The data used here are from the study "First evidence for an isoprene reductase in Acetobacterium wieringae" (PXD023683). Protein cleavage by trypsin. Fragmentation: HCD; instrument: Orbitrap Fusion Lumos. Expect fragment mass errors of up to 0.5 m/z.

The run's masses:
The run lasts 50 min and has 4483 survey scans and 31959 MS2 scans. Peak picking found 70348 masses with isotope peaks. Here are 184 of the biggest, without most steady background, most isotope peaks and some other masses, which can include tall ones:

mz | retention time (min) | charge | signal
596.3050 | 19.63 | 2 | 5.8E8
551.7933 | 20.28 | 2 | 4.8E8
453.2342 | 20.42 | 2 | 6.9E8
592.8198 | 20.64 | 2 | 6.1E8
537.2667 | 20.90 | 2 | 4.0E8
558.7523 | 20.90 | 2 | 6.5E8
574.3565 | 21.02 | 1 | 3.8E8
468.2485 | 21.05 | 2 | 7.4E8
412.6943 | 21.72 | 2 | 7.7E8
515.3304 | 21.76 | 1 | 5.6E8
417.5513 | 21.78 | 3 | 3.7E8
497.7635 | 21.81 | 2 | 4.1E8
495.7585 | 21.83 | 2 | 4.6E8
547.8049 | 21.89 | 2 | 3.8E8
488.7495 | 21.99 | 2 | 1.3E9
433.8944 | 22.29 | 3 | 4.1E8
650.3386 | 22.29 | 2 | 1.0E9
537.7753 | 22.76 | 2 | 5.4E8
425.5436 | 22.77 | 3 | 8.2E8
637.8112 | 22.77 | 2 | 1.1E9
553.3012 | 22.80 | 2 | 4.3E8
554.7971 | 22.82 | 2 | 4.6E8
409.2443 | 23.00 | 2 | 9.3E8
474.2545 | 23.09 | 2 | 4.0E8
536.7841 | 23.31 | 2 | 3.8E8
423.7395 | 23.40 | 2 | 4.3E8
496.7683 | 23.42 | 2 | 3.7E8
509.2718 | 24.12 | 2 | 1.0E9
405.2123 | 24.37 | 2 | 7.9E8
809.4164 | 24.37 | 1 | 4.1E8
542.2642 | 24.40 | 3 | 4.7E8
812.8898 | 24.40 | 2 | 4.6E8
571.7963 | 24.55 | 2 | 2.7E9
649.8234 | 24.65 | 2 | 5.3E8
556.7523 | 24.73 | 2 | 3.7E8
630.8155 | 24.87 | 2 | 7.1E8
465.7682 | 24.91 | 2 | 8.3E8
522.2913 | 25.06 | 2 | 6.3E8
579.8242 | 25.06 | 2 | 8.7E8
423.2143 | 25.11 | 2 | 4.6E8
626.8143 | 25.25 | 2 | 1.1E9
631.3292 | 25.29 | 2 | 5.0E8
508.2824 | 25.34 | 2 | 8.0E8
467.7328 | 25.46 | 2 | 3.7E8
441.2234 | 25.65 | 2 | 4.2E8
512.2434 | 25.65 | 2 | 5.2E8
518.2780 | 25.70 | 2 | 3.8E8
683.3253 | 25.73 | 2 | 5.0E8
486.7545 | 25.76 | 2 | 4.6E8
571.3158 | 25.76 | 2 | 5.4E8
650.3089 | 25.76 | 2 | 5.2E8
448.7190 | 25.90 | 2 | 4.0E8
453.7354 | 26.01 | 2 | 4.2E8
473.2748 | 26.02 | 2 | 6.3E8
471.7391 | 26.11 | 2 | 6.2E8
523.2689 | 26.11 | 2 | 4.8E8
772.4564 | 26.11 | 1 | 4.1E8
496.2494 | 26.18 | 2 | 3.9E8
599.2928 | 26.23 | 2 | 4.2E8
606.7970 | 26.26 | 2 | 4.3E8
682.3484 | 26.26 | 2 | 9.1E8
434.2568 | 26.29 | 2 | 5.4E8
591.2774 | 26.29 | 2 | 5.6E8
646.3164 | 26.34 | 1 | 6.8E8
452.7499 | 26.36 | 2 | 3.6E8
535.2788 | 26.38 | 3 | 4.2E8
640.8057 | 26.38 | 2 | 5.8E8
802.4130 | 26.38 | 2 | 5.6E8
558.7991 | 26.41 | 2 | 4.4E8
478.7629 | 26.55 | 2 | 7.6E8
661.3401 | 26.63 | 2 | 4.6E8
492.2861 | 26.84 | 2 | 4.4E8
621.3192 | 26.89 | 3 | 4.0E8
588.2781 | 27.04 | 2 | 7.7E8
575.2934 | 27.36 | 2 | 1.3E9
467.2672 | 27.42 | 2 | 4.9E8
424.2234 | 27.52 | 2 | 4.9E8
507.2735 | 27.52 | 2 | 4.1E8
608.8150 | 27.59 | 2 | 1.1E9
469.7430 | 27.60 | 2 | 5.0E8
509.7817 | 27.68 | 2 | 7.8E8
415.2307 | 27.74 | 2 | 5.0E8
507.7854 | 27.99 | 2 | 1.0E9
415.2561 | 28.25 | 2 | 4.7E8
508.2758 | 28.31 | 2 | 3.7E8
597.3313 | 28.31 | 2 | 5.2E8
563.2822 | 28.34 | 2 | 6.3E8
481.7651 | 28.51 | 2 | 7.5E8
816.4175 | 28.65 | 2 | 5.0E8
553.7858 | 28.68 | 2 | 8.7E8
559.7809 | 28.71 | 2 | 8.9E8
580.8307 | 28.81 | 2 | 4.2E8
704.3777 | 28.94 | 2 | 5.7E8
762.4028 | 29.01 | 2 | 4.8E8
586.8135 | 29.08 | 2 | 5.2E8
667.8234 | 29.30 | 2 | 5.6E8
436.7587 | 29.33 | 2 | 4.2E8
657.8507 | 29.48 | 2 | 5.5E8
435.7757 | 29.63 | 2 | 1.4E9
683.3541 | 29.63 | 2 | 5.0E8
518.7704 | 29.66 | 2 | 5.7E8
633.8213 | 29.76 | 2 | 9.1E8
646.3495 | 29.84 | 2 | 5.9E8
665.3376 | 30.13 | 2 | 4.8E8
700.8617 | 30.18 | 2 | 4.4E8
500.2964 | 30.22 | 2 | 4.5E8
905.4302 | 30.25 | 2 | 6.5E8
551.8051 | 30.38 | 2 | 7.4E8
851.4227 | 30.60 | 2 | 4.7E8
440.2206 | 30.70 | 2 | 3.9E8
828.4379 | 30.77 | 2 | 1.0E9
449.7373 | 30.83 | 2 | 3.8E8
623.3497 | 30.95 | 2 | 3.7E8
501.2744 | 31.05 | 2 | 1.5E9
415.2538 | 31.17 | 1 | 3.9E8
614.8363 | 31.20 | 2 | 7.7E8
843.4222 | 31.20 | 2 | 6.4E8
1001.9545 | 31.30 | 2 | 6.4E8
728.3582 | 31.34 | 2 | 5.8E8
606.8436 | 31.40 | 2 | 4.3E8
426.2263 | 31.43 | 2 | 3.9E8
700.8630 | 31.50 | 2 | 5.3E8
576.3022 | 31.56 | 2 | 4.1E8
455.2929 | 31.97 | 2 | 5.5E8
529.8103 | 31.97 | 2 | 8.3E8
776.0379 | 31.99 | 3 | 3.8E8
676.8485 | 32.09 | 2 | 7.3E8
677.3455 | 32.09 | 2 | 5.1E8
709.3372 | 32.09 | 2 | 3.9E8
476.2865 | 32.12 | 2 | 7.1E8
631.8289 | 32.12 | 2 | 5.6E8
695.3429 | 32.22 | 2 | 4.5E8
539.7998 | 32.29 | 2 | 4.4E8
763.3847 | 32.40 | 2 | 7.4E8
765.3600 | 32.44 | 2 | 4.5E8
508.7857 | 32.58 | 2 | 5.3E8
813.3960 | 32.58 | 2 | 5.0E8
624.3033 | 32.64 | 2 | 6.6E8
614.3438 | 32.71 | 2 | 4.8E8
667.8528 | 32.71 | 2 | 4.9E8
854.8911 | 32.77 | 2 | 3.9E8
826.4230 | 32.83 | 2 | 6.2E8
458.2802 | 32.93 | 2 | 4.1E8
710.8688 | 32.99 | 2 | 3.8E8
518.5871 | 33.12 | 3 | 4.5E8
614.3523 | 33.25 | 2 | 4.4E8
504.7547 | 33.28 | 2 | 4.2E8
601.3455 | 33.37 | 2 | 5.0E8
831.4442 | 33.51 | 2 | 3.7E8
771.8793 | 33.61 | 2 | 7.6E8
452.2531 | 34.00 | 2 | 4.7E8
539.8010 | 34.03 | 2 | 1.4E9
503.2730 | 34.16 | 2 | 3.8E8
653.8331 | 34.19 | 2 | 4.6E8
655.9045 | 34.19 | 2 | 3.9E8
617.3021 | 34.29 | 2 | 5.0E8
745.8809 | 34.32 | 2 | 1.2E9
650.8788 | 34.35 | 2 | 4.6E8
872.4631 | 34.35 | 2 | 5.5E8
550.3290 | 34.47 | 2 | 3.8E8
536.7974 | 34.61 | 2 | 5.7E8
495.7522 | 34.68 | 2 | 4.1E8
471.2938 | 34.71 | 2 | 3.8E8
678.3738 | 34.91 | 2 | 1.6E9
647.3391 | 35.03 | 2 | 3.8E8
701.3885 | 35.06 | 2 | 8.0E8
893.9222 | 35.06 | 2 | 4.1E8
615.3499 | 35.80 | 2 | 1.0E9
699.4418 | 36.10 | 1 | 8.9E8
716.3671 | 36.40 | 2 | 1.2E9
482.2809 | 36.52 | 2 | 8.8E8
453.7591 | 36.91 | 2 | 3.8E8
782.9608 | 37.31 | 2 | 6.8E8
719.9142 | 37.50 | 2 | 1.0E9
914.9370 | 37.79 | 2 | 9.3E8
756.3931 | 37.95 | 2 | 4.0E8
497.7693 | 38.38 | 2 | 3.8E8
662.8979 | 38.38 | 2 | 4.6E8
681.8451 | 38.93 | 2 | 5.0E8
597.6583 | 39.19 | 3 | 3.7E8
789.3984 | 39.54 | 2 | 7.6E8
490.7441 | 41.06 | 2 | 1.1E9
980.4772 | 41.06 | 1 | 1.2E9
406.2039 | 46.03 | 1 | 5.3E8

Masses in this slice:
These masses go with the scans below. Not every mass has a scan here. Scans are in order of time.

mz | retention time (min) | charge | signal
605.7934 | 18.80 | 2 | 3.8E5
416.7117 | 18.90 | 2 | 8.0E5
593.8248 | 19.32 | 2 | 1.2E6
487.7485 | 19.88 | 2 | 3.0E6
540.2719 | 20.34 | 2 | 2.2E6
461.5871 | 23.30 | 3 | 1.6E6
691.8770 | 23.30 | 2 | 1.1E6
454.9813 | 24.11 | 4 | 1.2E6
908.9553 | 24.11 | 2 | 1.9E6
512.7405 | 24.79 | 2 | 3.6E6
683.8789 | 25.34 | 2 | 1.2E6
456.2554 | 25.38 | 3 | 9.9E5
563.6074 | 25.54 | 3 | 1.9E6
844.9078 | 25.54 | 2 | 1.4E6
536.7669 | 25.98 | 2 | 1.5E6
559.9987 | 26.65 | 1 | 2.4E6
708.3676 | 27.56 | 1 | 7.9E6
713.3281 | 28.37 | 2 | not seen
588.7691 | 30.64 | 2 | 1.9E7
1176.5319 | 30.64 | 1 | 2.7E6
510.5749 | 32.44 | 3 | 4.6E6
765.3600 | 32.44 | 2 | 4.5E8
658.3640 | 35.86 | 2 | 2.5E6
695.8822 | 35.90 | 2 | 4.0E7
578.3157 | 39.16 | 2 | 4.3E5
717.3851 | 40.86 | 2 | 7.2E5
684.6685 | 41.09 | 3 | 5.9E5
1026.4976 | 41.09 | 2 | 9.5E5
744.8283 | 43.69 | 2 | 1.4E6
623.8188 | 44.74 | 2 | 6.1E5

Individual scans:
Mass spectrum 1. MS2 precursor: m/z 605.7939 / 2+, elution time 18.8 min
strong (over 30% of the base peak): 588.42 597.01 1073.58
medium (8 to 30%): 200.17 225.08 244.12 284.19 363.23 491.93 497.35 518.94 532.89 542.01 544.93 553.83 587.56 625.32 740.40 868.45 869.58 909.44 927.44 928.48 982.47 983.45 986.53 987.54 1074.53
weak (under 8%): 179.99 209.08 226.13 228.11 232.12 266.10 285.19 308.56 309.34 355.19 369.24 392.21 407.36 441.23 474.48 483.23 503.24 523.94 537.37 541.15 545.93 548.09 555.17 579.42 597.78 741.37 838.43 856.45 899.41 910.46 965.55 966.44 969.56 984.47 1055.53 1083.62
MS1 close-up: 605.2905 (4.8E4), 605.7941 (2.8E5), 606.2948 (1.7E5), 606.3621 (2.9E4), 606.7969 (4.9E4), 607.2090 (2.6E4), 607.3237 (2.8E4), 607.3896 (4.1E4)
ID: HSSENTSIAHK
Probability correct: 99%
Fragment ions:
355.19,y3 +AHK
986.53,y9
1073.58,y10 +S
225.08,b2 +HS
441.23,b4 +SE
555.17,b5 +N
856.45,b8 +TSI
927.44,b9 +A
532.89,b10^2+ +H
266.10,y2-H2O
969.56,y9-NH3
1055.53,y10-H2O
838.43,b8-H2O
909.44,b9-H2O
284.19,y2 or a3
597.01,precursor-H2O^2+
928.48,b9 isotope
987.54,y9 isotope
1074.53,y10 isotope

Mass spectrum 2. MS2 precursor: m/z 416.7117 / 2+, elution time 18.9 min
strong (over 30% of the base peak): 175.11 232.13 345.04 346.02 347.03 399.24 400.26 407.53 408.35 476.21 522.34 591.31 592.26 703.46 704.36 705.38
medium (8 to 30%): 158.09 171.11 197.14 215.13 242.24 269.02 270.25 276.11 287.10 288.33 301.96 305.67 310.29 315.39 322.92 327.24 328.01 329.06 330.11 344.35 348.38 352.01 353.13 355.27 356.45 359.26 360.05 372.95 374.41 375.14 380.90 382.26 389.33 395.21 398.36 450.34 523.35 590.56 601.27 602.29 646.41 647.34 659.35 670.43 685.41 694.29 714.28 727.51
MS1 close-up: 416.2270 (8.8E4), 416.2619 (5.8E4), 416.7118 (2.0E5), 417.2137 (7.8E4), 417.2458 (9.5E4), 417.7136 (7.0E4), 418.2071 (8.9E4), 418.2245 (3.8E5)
ID: KIDEN(deam)GR
Probability correct: 85%
Could also be: QLDETAR (10%)
Different peptides fit this precursor.
Fragment ions for the leading candidate:
175.11,y1 +R
232.13,y2 +G
476.21,y4 +EN(deam)
591.31,y5 +D
704.36,y6 +I
242.24,b2 +KI
601.27,b5 +DEN(deam)
158.09,y1-NH3
215.13,y2-NH3
407.53,precursor-H2O^2+
592.26,y5 isotope
705.38,y6 isotope

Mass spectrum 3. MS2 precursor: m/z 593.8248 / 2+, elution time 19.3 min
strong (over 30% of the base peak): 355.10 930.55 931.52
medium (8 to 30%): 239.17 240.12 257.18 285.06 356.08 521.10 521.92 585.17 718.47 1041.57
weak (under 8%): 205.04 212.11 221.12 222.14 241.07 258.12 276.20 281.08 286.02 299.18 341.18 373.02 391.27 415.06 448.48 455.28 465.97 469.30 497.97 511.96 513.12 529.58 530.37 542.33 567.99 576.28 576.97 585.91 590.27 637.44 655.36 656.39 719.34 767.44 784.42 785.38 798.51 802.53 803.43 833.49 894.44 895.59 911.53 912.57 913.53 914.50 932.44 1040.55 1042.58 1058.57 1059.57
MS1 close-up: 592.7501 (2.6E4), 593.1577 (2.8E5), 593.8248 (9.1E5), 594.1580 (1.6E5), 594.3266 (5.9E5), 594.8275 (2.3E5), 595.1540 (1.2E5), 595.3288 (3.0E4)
ID: KQPDKNSIEK
Probability correct: 99%
Fragment ions:
276.20,y2 +EK
590.27,y5 +NSI
718.47,y6 +K
833.49,y7 +D
930.55,y8 +P
465.97,y8^2+
1058.57,y9 +Q
257.18,b2 +KQ
469.30,b4 +PD
911.53,b8
912.57,y8-H2O
1041.57,y9-NH3
239.17,b2-H2O
240.12,b2-NH3
521.10,b9^2+ or y9-H2O^2+
585.17,precursor-H2O^2+
719.34,y6 isotope
931.52,y8 isotope
1042.58,y9-NH3 isotope

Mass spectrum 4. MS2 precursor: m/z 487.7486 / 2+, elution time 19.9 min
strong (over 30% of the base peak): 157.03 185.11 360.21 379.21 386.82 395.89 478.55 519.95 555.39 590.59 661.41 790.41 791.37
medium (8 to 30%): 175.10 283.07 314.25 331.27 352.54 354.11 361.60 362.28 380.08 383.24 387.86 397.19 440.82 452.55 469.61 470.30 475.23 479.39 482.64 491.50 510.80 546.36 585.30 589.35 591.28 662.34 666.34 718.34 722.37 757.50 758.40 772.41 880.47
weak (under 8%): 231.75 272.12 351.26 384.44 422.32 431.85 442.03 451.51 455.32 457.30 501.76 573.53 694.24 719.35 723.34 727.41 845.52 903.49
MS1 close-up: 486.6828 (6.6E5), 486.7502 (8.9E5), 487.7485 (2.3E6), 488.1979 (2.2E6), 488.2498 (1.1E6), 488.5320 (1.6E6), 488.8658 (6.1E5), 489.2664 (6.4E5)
ID: ALEADDKGR
Probability correct: 99%
Fragment ions:
175.10,y1 +R
360.21,y3 +KG
475.23,y4 +D
590.59,y5 +D
661.41,y6 +A
331.27,y6^2+
790.41,y7 +E
395.89,y7^2+
903.49,y8 +L
452.55,y8^2+
185.11,b2 +AL
314.25,b3 +E
457.30,y4-H2O
157.03,a2 or y1-H2O
772.41,y7-H2O or a8
478.55,precursor-H2O^2+
662.34,y6 isotope
791.37,y7 isotope

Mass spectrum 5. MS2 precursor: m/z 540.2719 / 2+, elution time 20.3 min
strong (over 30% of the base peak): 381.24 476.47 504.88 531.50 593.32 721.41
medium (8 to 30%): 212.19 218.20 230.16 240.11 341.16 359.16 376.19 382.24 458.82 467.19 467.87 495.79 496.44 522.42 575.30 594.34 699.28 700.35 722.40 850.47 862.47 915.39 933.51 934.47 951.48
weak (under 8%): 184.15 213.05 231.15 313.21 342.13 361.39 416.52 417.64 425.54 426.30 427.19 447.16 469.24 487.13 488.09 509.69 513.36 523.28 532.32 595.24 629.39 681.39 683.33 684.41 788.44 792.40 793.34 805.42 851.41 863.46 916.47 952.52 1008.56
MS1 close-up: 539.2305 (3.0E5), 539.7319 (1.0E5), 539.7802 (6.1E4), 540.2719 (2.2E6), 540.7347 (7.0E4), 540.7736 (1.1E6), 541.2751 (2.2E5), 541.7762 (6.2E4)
ID: AGTEKPDYAK
Probability correct: 99%
Fragment ions:
218.20,y2 +AK
381.24,y3 +Y
593.32,y5 +PD
721.41,y6 +K
361.39,y6^2+
850.47,y7 +E
951.48,y8 +T
476.47,y8^2+
1008.56,y9 +G
504.88,y9^2+
230.16,b3 +AGT
359.16,b4 +E
699.28,b7 +KPD
862.47,b8 +Y
575.30,y5-H2O
495.79,y9-H2O^2+
212.19,b3-H2O
341.16,b4-H2O
469.24,b5-H2O
681.39,b7-H2O
915.39,b9-H2O
933.51,b9 or y8-H2O
531.50,precursor-H2O^2+
382.24,y3 isotope
594.34,y5 isotope
700.35,b7 isotope
722.40,y6 isotope
851.41,y7 isotope
863.46,b8 isotope
952.52,y8 isotope

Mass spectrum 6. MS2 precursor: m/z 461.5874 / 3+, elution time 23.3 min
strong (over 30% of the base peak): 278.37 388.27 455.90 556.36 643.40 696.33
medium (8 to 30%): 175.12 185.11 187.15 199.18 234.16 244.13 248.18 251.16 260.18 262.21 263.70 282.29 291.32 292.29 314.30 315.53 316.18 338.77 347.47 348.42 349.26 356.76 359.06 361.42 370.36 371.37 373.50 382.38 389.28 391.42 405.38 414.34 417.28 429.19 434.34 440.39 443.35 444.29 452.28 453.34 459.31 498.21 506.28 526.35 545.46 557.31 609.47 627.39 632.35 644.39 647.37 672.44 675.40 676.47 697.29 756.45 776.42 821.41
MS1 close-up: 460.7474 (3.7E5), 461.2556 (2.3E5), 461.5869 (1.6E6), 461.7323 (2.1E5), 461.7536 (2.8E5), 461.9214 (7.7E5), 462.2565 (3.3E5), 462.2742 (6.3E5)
ID: M(ox)KLHTLSPAPGSK
Probability correct: 98%
Fragment ions:
234.16,y2 +SK
291.32,y3 +G
388.27,y4 +P
459.31,y5 +A
556.36,y6 +P
278.37,y6^2+
643.40,y7 +S
756.45,y8 +L
429.19,y9^2+ +T
526.35,b4
263.70,b4^2+
627.39,b5 +T
414.34,b7^2+ +LS
248.18,a2
455.90,precursor-H2O^3+
557.31,y6 isotope
644.39,y7 isotope

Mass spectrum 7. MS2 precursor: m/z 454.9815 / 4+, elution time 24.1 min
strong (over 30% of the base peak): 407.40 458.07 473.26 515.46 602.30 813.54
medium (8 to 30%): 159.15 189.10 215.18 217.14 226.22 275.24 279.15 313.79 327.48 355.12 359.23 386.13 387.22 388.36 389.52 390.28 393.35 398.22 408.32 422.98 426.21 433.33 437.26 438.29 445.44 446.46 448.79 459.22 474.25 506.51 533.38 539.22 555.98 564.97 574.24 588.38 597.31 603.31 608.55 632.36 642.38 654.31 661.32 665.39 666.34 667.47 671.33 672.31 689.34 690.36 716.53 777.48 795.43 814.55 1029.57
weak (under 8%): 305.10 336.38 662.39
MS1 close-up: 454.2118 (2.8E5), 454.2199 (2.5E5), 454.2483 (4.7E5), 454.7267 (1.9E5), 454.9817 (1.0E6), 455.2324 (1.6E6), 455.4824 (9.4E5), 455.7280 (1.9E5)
ID: SRDNESVDTPQEALKK
Probability correct: 99%
Fragment ions:
275.24,y2 +KK
388.36,y3 +L
588.38,y5 +EA
716.53,y6 +Q
813.54,y7 +P
407.40,y7^2+
458.07,y8^2+ +T
1029.57,y9 +D
515.46,y9^2+
564.97,y10^2+ +V
608.55,y11^2+ +S
359.23,b3 +SRD
473.26,b4 +N
602.30,b5 +E
689.34,b6 +S
336.38,b6-H2O^2+
661.32,a6
474.25,b4 isotope
603.31,b5 isotope
690.36,b6 isotope
814.55,y7 isotope

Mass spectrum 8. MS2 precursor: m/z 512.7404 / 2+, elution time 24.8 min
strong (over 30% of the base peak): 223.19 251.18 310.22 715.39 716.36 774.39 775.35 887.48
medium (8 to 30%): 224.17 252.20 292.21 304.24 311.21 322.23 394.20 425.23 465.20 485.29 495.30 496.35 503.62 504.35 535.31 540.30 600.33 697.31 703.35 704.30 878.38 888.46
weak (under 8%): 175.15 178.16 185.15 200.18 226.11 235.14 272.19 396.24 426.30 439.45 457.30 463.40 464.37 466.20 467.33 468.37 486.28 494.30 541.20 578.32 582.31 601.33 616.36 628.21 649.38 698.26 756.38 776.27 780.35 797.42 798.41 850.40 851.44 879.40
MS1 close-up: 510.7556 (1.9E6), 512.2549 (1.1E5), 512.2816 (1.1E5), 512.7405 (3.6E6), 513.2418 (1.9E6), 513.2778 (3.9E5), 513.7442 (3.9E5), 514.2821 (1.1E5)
ID: HLAYDDYK
Probability correct: 99%
Fragment ions:
310.22,y2 +YK
425.23,y3 +D
540.30,y4 +D
703.35,y5 +Y
774.39,y6 +A
887.48,y7 +L
251.18,b2 +HL
322.23,b3 +A
485.29,b4 +Y
600.33,b5 +D
715.39,b6 +D
878.38,b7 +Y
292.21,y2-H2O
756.38,y6-H2O
304.24,b3-H2O
582.31,b5-H2O
697.31,b6-H2O
223.19,a2
457.30,a4
850.40,a7
503.62,precursor-H2O^2+
426.30,y3 isotope
541.20,y4 isotope
601.33,b5 isotope
716.36,b6 isotope
775.35,y6 isotope
879.40,b7 isotope
888.46,y7 isotope

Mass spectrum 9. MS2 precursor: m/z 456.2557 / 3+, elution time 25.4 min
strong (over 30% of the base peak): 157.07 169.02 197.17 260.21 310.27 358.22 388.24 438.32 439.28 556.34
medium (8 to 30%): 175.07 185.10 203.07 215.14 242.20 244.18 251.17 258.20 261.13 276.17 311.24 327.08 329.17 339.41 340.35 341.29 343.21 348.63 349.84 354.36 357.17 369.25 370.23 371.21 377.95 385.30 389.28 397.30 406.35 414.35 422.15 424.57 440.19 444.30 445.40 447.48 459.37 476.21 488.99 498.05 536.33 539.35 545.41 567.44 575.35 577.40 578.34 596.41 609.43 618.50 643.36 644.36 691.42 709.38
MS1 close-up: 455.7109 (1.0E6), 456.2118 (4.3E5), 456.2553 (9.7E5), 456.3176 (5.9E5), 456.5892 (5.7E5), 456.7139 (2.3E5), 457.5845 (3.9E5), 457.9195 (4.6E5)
Compared with scan 6, this peptide measures about 16.00 Da lighter. Shared peaks include scan 6's y4, y5, y6 and y7. Shifted by that mass, divided by the ion's charge: scan 6's b7^2+ to 406.35.
ID: MKLHTLSPAPGSK
Probability correct: 99%
Fragment ions:
388.24,y4
459.37,y5 +A
556.34,y6 +P
643.36,y7 +S
498.05,y10^2+ +HTL
618.50,y12^2+ +KL
260.21,b2 +MK
406.35,b7^2+
567.44,b11^2+
242.20,b2-H2O or b6^3+
389.28,y4 isotope
644.36,y7 isotope

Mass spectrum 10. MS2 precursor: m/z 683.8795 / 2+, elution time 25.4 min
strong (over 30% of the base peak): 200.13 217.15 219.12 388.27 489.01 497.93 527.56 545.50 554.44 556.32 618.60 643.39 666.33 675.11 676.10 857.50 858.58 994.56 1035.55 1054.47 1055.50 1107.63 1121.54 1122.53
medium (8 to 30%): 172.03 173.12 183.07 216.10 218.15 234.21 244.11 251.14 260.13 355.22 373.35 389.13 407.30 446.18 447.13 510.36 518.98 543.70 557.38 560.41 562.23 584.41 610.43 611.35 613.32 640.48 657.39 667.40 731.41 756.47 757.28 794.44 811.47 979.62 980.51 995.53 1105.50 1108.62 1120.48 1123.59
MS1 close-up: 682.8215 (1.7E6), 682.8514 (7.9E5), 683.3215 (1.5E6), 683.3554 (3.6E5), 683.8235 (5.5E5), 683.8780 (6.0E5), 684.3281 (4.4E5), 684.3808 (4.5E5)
Same neutral mass as scan 9, at another charge and at about the same time. Shared peaks include that scan's b2, y4, y6, y7, y10^2+ and y12^2+.
ID: MKLHTLSPAPGSK
Probability correct: 99%
Fragment ions:
234.21,y2 +SK
388.27,y4 +PG
556.32,y6 +PA
643.39,y7 +S
756.47,y8 +L
857.50,y9 +T
994.56,y10 +H
497.93,y10^2+
1107.63,y11 +L
554.44,y11^2+
618.60,y12^2+ +K
260.13,b2 +MK
373.35,b3 +L
510.36,b4 +H
611.35,b5 +T
811.47,b7 +LS
979.62,b9 +PA
355.22,b3-H2O
794.44,b7-NH3
675.11,precursor-H2O^2+
389.13,y4 isotope
858.58,y9 isotope
995.53,y10 isotope
1108.62,y11 isotope

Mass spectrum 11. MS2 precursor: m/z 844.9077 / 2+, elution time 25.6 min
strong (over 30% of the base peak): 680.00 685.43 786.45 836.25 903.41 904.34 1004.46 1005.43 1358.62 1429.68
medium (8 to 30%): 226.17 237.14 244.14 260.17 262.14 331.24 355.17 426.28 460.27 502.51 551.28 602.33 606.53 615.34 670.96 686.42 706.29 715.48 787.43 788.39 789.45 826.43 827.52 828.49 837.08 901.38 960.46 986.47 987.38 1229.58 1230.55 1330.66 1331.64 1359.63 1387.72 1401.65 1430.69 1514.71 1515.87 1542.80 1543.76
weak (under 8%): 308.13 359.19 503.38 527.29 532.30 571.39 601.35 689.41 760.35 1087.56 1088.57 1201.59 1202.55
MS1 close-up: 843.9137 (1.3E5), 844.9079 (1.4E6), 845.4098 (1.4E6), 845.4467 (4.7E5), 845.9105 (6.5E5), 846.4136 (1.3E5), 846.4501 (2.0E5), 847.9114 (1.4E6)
Compared with scan 7, this peptide measures about 128.10 Da lighter. Shared peaks include that scan's b3, b5 and b6. Moved by the same mass: that scan's y3 to 260.17 (y2 here), y5 to 460.27 (y4 here), y7 to 685.43 (y6 here), y9 to 901.38 (y8 here).
ID: SRDNESVDTPQEALK
Probability correct: 99%
Fragment ions:
260.17,y2 +LK
460.27,y4 +EA
685.43,y6 +PQ
786.45,y7 +T
901.38,y8 +D
1087.56,y10 +SV
1330.66,y12 +NE
244.14,b2 +SR
359.19,b3 +D
602.33,b5 +NE
689.41,b6 +S
788.39,b7 +V
903.41,b8 +D
1004.46,b9 +T
551.28,b10^2+ +P
1229.58,b11 +Q
615.34,b11^2+
1358.62,b12 +E
680.00,b12^2+
1429.68,b13 +A
715.48,b13^2+
1542.80,b14 +L
571.39,y5-NH3
226.17,b2-H2O
986.47,b9-H2O
760.35,a7
1201.59,a11
1401.65,a13
1514.71,a14
331.24,y3 or a3
836.25,precursor-H2O^2+
686.42,y6 isotope
787.43,y7 isotope
789.45,b7 isotope
904.34,b8 isotope
987.38,b9-H2O isotope
1005.43,b9 isotope
1230.55,b11 isotope
1331.64,y12 isotope
1359.63,b12 isotope
1430.69,b13 isotope
1543.76,b14 isotope

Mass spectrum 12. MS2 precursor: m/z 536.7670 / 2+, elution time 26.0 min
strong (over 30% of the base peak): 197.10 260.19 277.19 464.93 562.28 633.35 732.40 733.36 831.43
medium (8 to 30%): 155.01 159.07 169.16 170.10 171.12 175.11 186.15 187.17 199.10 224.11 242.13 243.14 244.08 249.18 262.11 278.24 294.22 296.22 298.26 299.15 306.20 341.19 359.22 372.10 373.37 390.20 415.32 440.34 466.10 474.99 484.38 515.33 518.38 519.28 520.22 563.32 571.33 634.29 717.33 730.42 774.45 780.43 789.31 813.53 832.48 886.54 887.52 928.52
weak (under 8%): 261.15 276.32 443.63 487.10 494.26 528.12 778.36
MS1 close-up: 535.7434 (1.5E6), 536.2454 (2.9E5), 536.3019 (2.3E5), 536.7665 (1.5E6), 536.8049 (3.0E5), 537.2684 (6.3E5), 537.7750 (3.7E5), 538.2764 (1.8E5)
ID: (carb)-TPVVAGDQDK
Probability correct: 85%
Fragment ions:
262.11,y2 +DK
390.20,y3 +Q
562.28,y5 +GD
633.35,y6 +A
732.40,y7 +V
831.43,y8 +V
928.52,y9 +P
464.93,y9^2+
242.13,b2 +(carb)-TP
341.19,b3 +V
440.34,b4 +V
487.10,y4-H2O
224.11,b2-H2O
494.26,b5-NH3
563.32,y5 isotope
634.29,y6 isotope
733.36,y7 isotope
832.48,y8 isotope

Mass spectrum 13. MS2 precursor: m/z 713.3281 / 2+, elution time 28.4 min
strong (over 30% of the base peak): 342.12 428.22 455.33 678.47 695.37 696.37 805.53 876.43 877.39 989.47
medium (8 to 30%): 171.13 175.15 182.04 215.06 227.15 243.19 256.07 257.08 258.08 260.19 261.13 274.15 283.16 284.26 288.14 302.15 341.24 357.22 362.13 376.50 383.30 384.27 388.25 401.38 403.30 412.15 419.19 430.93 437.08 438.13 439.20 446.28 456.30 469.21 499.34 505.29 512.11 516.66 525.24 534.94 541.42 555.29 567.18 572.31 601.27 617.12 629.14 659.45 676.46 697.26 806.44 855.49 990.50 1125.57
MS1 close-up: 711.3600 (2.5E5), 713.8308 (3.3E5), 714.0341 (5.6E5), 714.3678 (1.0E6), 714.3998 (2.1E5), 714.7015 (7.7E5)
ID: YGSELAEDDASIR
Probability correct: 99%
Fragment ions:
175.15,y1 +R
288.14,y2 +I
446.28,y4 +AS
676.46,y6 +DD
805.53,y7 +E
403.30,y7^2+
876.43,y8 +A
989.47,y9 +L
437.08,b4
357.22,y3-H2O
419.19,b4-H2O
806.44,y7 isotope
877.39,y8 isotope
990.50,y9 isotope

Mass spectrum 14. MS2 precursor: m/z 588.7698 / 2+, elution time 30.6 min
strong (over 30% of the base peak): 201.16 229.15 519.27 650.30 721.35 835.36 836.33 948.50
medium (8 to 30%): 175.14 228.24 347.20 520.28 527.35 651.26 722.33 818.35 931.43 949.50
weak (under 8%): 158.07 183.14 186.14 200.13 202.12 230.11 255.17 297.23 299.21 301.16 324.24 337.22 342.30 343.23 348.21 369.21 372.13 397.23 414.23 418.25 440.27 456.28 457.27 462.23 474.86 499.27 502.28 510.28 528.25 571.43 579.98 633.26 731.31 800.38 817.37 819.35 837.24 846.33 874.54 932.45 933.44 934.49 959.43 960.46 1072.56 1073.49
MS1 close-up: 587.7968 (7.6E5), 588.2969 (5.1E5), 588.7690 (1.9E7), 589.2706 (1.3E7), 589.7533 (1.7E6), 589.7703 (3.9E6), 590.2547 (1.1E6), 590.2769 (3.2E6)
ID: DIINAMGDGDR
Probability correct: 99%
Fragment ions:
175.14,y1 +R
347.20,y3 +GD
462.23,y4 +D
519.27,y5 +G
650.30,y6 +M
721.35,y7 +A
835.36,y8 +N
948.50,y9 +I
474.86,y9^2+
229.15,b2 +DI
342.30,b3 +I
456.28,b4 +N
527.35,b5 +A
158.07,y1-NH3
502.28,y5-NH3
817.37,y8-H2O
818.35,y8-NH3
931.43,y9-NH3
324.24,b3-H2O
510.28,b5-NH3
201.16,a2
579.98,precursor-H2O^2+
520.28,y5 isotope
528.25,b5 isotope
651.26,y6 isotope
722.33,y7 isotope
819.35,y8-NH3 isotope
836.33,y8 isotope
932.45,y9-NH3 isotope
949.50,y9 isotope

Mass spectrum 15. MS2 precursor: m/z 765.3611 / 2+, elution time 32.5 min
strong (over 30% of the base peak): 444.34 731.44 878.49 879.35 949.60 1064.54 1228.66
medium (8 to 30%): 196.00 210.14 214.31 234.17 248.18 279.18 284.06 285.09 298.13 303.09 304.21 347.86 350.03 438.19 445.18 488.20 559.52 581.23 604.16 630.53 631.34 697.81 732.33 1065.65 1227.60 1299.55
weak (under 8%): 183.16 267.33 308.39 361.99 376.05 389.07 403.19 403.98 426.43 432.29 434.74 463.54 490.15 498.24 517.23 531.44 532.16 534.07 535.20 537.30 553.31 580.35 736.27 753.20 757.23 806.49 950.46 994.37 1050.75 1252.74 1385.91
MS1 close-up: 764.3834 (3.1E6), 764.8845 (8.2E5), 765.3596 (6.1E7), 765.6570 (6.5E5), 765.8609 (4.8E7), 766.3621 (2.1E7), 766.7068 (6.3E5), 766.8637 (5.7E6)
ID: GSSAYDAFTADPISK
Probability correct: 99%
Fragment ions:
234.17,y2 +SK
444.34,y4 +PI
559.52,y5 +D
630.53,y6 +A
731.44,y7 +T
878.49,y8 +F
949.60,y9 +A
1064.54,y10 +D
1227.60,y11 +Y
303.09,b4
581.23,b6 +YD
426.43,y4-H2O
285.09,b4-H2O
438.19,a5
553.31,a6
445.18,y4 isotope
732.33,y7 isotope
879.35,y8 isotope
950.46,y9 isotope
1065.65,y10 isotope

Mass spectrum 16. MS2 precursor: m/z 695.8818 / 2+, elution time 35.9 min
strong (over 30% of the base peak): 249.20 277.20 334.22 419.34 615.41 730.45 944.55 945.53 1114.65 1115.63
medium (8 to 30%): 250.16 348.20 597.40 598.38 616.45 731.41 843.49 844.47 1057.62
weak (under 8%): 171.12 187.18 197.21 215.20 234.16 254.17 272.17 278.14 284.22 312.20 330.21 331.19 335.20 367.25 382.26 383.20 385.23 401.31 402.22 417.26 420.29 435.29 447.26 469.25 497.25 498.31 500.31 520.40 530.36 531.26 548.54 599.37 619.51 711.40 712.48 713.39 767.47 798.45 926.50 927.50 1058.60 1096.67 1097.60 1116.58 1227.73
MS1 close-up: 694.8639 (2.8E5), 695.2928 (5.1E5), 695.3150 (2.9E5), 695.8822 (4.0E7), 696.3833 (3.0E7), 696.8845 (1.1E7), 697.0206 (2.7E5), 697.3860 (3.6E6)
ID: YLGITIDPVANSK
Probability correct: 99%
Fragment ions:
234.16,y2 +SK
348.20,y3 +N
419.34,y4 +A
615.41,y6 +PV
730.45,y7 +D
843.49,y8 +I
944.55,y9 +T
1057.62,y10 +I
1114.65,y11 +G
277.20,b2 +YL
334.22,b3 +G
447.26,b4 +I
330.21,y3-H2O
401.31,y4-H2O
402.22,y4-NH3
500.31,y5-H2O
597.40,y6-H2O
598.38,y6-NH3
712.48,y7-H2O
926.50,y9-H2O
927.50,y9-NH3
1096.67,y11-H2O
1097.60,y11-NH3
530.36,b5-H2O
249.20,a2
520.40,a5
420.29,y4 isotope
531.26,b5-H2O isotope
599.37,y6-NH3 isotope
616.45,y6 isotope
731.41,y7 isotope
844.47,y8 isotope
945.53,y9 isotope
1058.60,y10 isotope
1115.63,y11 isotope

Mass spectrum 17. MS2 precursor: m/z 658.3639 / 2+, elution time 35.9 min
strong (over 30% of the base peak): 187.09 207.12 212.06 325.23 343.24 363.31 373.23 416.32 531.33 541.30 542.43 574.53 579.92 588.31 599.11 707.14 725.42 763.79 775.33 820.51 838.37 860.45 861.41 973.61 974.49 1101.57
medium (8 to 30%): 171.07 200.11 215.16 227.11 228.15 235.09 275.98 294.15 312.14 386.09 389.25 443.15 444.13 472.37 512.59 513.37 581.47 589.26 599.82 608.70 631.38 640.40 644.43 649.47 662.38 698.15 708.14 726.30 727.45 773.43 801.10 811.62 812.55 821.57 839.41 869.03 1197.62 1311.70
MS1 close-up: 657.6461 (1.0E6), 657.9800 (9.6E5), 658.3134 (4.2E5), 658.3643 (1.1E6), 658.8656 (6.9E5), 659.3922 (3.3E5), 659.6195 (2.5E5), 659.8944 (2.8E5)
ID: TIQISELDGLAR
Probability correct: 99%
Fragment ions:
416.32,y4
531.33,y5 +D
644.43,y6 +L
773.43,y7 +E
860.45,y8 +S
973.61,y9 +I
1101.57,y10 +Q
215.16,b2 +TI
343.24,b3 +Q
228.15,y2-H2O
325.23,b3-H2O
187.09,a2
649.47,precursor-H2O^2+
861.41,y8 isotope
974.49,y9 isotope

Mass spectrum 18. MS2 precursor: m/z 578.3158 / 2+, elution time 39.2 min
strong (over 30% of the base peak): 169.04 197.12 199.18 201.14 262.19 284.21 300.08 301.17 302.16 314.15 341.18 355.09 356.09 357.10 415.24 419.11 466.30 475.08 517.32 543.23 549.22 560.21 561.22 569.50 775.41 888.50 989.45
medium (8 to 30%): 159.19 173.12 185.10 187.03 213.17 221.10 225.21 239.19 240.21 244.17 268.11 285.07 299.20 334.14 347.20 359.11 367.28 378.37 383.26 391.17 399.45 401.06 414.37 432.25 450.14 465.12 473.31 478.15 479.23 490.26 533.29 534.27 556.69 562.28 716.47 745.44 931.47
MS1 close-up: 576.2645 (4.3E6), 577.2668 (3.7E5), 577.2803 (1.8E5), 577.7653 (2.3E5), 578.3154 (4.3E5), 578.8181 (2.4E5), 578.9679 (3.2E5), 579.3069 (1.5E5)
ID: unknown

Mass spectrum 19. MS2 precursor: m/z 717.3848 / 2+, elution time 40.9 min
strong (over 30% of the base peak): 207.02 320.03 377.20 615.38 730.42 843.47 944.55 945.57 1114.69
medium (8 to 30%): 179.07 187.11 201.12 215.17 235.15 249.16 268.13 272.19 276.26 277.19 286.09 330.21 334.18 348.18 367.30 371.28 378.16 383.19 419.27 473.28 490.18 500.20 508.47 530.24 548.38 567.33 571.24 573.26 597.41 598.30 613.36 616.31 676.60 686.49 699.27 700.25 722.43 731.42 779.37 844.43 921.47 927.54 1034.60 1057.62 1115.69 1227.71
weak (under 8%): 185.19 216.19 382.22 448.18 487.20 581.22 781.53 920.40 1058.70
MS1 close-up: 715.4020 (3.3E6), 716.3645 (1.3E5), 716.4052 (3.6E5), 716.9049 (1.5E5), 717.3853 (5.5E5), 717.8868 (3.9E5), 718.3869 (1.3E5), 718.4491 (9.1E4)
Relative to scan 16, this peptide measures about 43.01 Da heavier. Recurring here: that scan's y3, y4, y6, y7, y8, y9, y10 and y11. Moved by the same mass: scan 16's b2 to 320.03, b3 to 377.20, b4 to 490.18.
ID: (carb)-YLGITIDPVANSK
Probability correct: 85%
Fragment ions:
348.18,y3 +NSK
419.27,y4 +A
615.38,y6 +PV
730.42,y7 +D
843.47,y8 +I
944.55,y9 +T
1057.62,y10 +I
1114.69,y11 +G
1227.71,y12 +L
207.02,b1 +(carb)-Y
320.03,b2 +L
377.20,b3 +G
490.18,b4 +I
330.21,y3-H2O
927.54,y9-NH3
573.26,b5-H2O
686.49,b6-H2O
179.07,a1
378.16,b3 isotope
616.31,y6 isotope
731.42,y7 isotope
844.43,y8 isotope
945.57,y9 isotope
1115.69,y11 isotope

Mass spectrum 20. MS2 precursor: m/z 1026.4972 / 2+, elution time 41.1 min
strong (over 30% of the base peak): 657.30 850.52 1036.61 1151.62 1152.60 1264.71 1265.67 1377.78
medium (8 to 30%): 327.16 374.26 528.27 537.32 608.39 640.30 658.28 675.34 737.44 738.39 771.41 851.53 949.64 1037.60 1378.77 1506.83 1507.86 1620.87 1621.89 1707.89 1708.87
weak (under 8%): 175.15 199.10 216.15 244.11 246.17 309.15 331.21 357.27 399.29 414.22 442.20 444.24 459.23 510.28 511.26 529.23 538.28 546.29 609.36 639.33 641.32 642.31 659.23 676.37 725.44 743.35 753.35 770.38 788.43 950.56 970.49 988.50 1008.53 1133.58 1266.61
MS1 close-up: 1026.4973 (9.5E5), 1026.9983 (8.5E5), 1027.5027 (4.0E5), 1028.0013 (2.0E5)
ID: ESQSNEIIDSVIEAYQAR
Probability correct: 99%
Fragment ions:
175.15,y1 +R
246.17,y2 +A
374.26,y3 +Q
537.32,y4 +Y
608.39,y5 +A
737.44,y6 +E
850.52,y7 +I
949.64,y8 +V
1036.61,y9 +S
1151.62,y10 +D
1264.71,y11 +I
1377.78,y12 +I
1506.83,y13 +E
1620.87,y14 +N
1707.89,y15 +S
546.29,b5
675.34,b6 +E
788.43,b7 +I
357.27,y3-NH3
1133.58,y10-H2O
199.10,b2-H2O
327.16,b3-H2O
414.22,b4-H2O
528.27,b5-H2O
657.30,b6-H2O
770.38,b7-H2O
771.41,b7-NH3
988.50,a9
538.28,y4 isotope
609.36,y5 isotope
676.37,b6 isotope
738.39,y6 isotope
851.53,y7 isotope
950.56,y8 isotope
1037.60,y9 isotope
1152.60,y10 isotope
1265.67,y11 isotope
1378.77,y12 isotope
1507.86,y13 isotope
1621.89,y14 isotope
1708.87,y15 isotope

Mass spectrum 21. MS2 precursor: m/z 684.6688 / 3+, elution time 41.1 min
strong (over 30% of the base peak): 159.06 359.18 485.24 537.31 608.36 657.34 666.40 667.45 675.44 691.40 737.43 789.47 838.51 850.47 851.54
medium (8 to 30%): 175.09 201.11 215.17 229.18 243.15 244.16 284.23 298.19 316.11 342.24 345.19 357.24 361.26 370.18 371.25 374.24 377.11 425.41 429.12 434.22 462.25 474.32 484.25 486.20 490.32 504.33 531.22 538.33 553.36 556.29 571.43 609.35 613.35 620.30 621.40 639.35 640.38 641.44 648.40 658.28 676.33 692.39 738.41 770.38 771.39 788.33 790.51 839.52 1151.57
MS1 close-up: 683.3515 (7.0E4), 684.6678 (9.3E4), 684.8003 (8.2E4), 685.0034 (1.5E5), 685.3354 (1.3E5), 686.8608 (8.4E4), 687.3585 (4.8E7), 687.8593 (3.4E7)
Same neutral mass as scan 20, in a different charge state and at about the same time. Recurring here: that scan's b7, y1, y3, y4, y5, y6, y7 and y10.
ID: ESQSNEIIDSVIEAYQAR
Probability correct: 99%
Fragment ions:
175.09,y1 +R
374.24,y3 +QA
537.31,y4 +Y
608.36,y5 +A
737.43,y6 +E
850.47,y7 +I
1151.57,y10 +DSV
345.19,b3 +ESQ
788.33,b7
229.18,y2-NH3
357.24,y3-NH3
657.34,b6-H2O
770.38,b7-H2O
609.35,y5 isotope
738.41,y6 isotope
851.54,y7 isotope

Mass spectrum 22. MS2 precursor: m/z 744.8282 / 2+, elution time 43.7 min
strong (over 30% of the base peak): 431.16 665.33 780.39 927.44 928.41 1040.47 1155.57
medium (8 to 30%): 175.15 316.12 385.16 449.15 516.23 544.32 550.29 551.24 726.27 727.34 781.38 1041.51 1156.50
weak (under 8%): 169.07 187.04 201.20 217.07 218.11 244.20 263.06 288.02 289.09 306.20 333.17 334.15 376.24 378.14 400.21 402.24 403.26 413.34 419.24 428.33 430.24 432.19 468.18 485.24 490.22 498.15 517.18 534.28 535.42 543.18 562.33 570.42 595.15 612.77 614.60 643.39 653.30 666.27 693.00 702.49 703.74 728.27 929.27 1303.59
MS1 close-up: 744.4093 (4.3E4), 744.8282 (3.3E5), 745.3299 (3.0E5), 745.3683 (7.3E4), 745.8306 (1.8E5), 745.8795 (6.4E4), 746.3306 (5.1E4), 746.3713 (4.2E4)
ID: EGFDLFDDMIMR
Probability correct: 99%
Fragment ions:
175.15,y1 +R
419.24,y3 +IM
550.29,y4 +M
665.33,y5 +D
780.39,y6 +D
927.44,y7 +F
1040.47,y8 +L
1155.57,y9 +D
187.04,b2 +EG
334.15,b3 +F
449.15,b4 +D
562.33,b5 +L
402.24,y3-NH3
169.07,b2-H2O
316.12,b3-H2O
431.16,b4-H2O
544.32,b5-H2O
534.28,a5
666.27,y5 isotope
781.38,y6 isotope
928.41,y7 isotope
1041.51,y8 isotope
1156.50,y9 isotope

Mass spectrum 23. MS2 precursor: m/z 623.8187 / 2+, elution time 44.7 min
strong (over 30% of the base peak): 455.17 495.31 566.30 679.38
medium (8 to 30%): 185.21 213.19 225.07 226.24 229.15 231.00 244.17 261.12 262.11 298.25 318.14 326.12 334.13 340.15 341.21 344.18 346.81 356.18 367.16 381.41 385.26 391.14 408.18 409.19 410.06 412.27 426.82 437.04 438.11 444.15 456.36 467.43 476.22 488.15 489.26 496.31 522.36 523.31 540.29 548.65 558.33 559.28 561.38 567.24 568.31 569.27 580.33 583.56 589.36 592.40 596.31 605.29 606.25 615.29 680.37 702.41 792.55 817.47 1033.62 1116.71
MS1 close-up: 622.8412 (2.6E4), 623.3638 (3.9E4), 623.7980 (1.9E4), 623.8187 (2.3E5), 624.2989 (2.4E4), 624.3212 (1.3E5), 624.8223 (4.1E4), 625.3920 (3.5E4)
ID: (pyro)-QLDDLLASFNK
Probability correct: 99%
Fragment ions:
261.12,y2 +NK
408.18,y3 +F
495.31,y4 +S
566.30,y5 +A
679.38,y6 +L
792.55,y7 +L
225.07,b2 +(pyro)-QL
340.15,b3 +D
455.17,b4 +D
244.17,y2-NH3
540.29,a5
568.31,b5 or y10^2+
456.36,b4 isotope
496.31,y4 isotope
567.24,y5 isotope
680.37,y6 isotope

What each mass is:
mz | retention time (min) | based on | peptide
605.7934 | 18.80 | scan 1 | HSSENTSIAHK
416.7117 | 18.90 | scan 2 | KIDEN(deam)GR
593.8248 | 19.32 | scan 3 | KQPDKNSIEK
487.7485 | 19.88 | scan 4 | ALEADDKGR
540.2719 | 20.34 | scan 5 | AGTEKPDYAK
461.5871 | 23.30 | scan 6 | M(ox)KLHTLSPAPGSK
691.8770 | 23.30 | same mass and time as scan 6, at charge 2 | M(ox)KLHTLSPAPGSK
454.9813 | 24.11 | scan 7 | SRDNESVDTPQEALKK
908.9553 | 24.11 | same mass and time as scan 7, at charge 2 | SRDNESVDTPQEALKK
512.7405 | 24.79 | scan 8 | HLAYDDYK
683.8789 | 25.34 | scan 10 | MKLHTLSPAPGSK
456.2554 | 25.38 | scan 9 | MKLHTLSPAPGSK
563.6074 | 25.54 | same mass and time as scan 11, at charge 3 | SRDNESVDTPQEALK
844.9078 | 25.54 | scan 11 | SRDNESVDTPQEALK
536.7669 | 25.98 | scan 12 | (carb)-TPVVAGDQDK
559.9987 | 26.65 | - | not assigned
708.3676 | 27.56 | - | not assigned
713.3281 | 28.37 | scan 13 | YGSELAEDDASIR
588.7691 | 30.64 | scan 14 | DIINAMGDGDR
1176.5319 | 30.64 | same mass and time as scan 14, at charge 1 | DIINAMGDGDR
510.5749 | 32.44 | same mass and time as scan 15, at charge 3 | GSSAYDAFTADPISK
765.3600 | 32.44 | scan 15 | GSSAYDAFTADPISK
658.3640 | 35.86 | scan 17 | TIQISELDGLAR
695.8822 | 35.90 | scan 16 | YLGITIDPVANSK
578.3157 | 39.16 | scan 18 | not assigned
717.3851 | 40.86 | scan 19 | (carb)-YLGITIDPVANSK
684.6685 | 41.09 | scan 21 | ESQSNEIIDSVIEAYQAR
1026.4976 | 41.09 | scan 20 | ESQSNEIIDSVIEAYQAR
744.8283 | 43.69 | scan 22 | EGFDLFDDMIMR
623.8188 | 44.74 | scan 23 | (pyro)-QLDDLLASFNK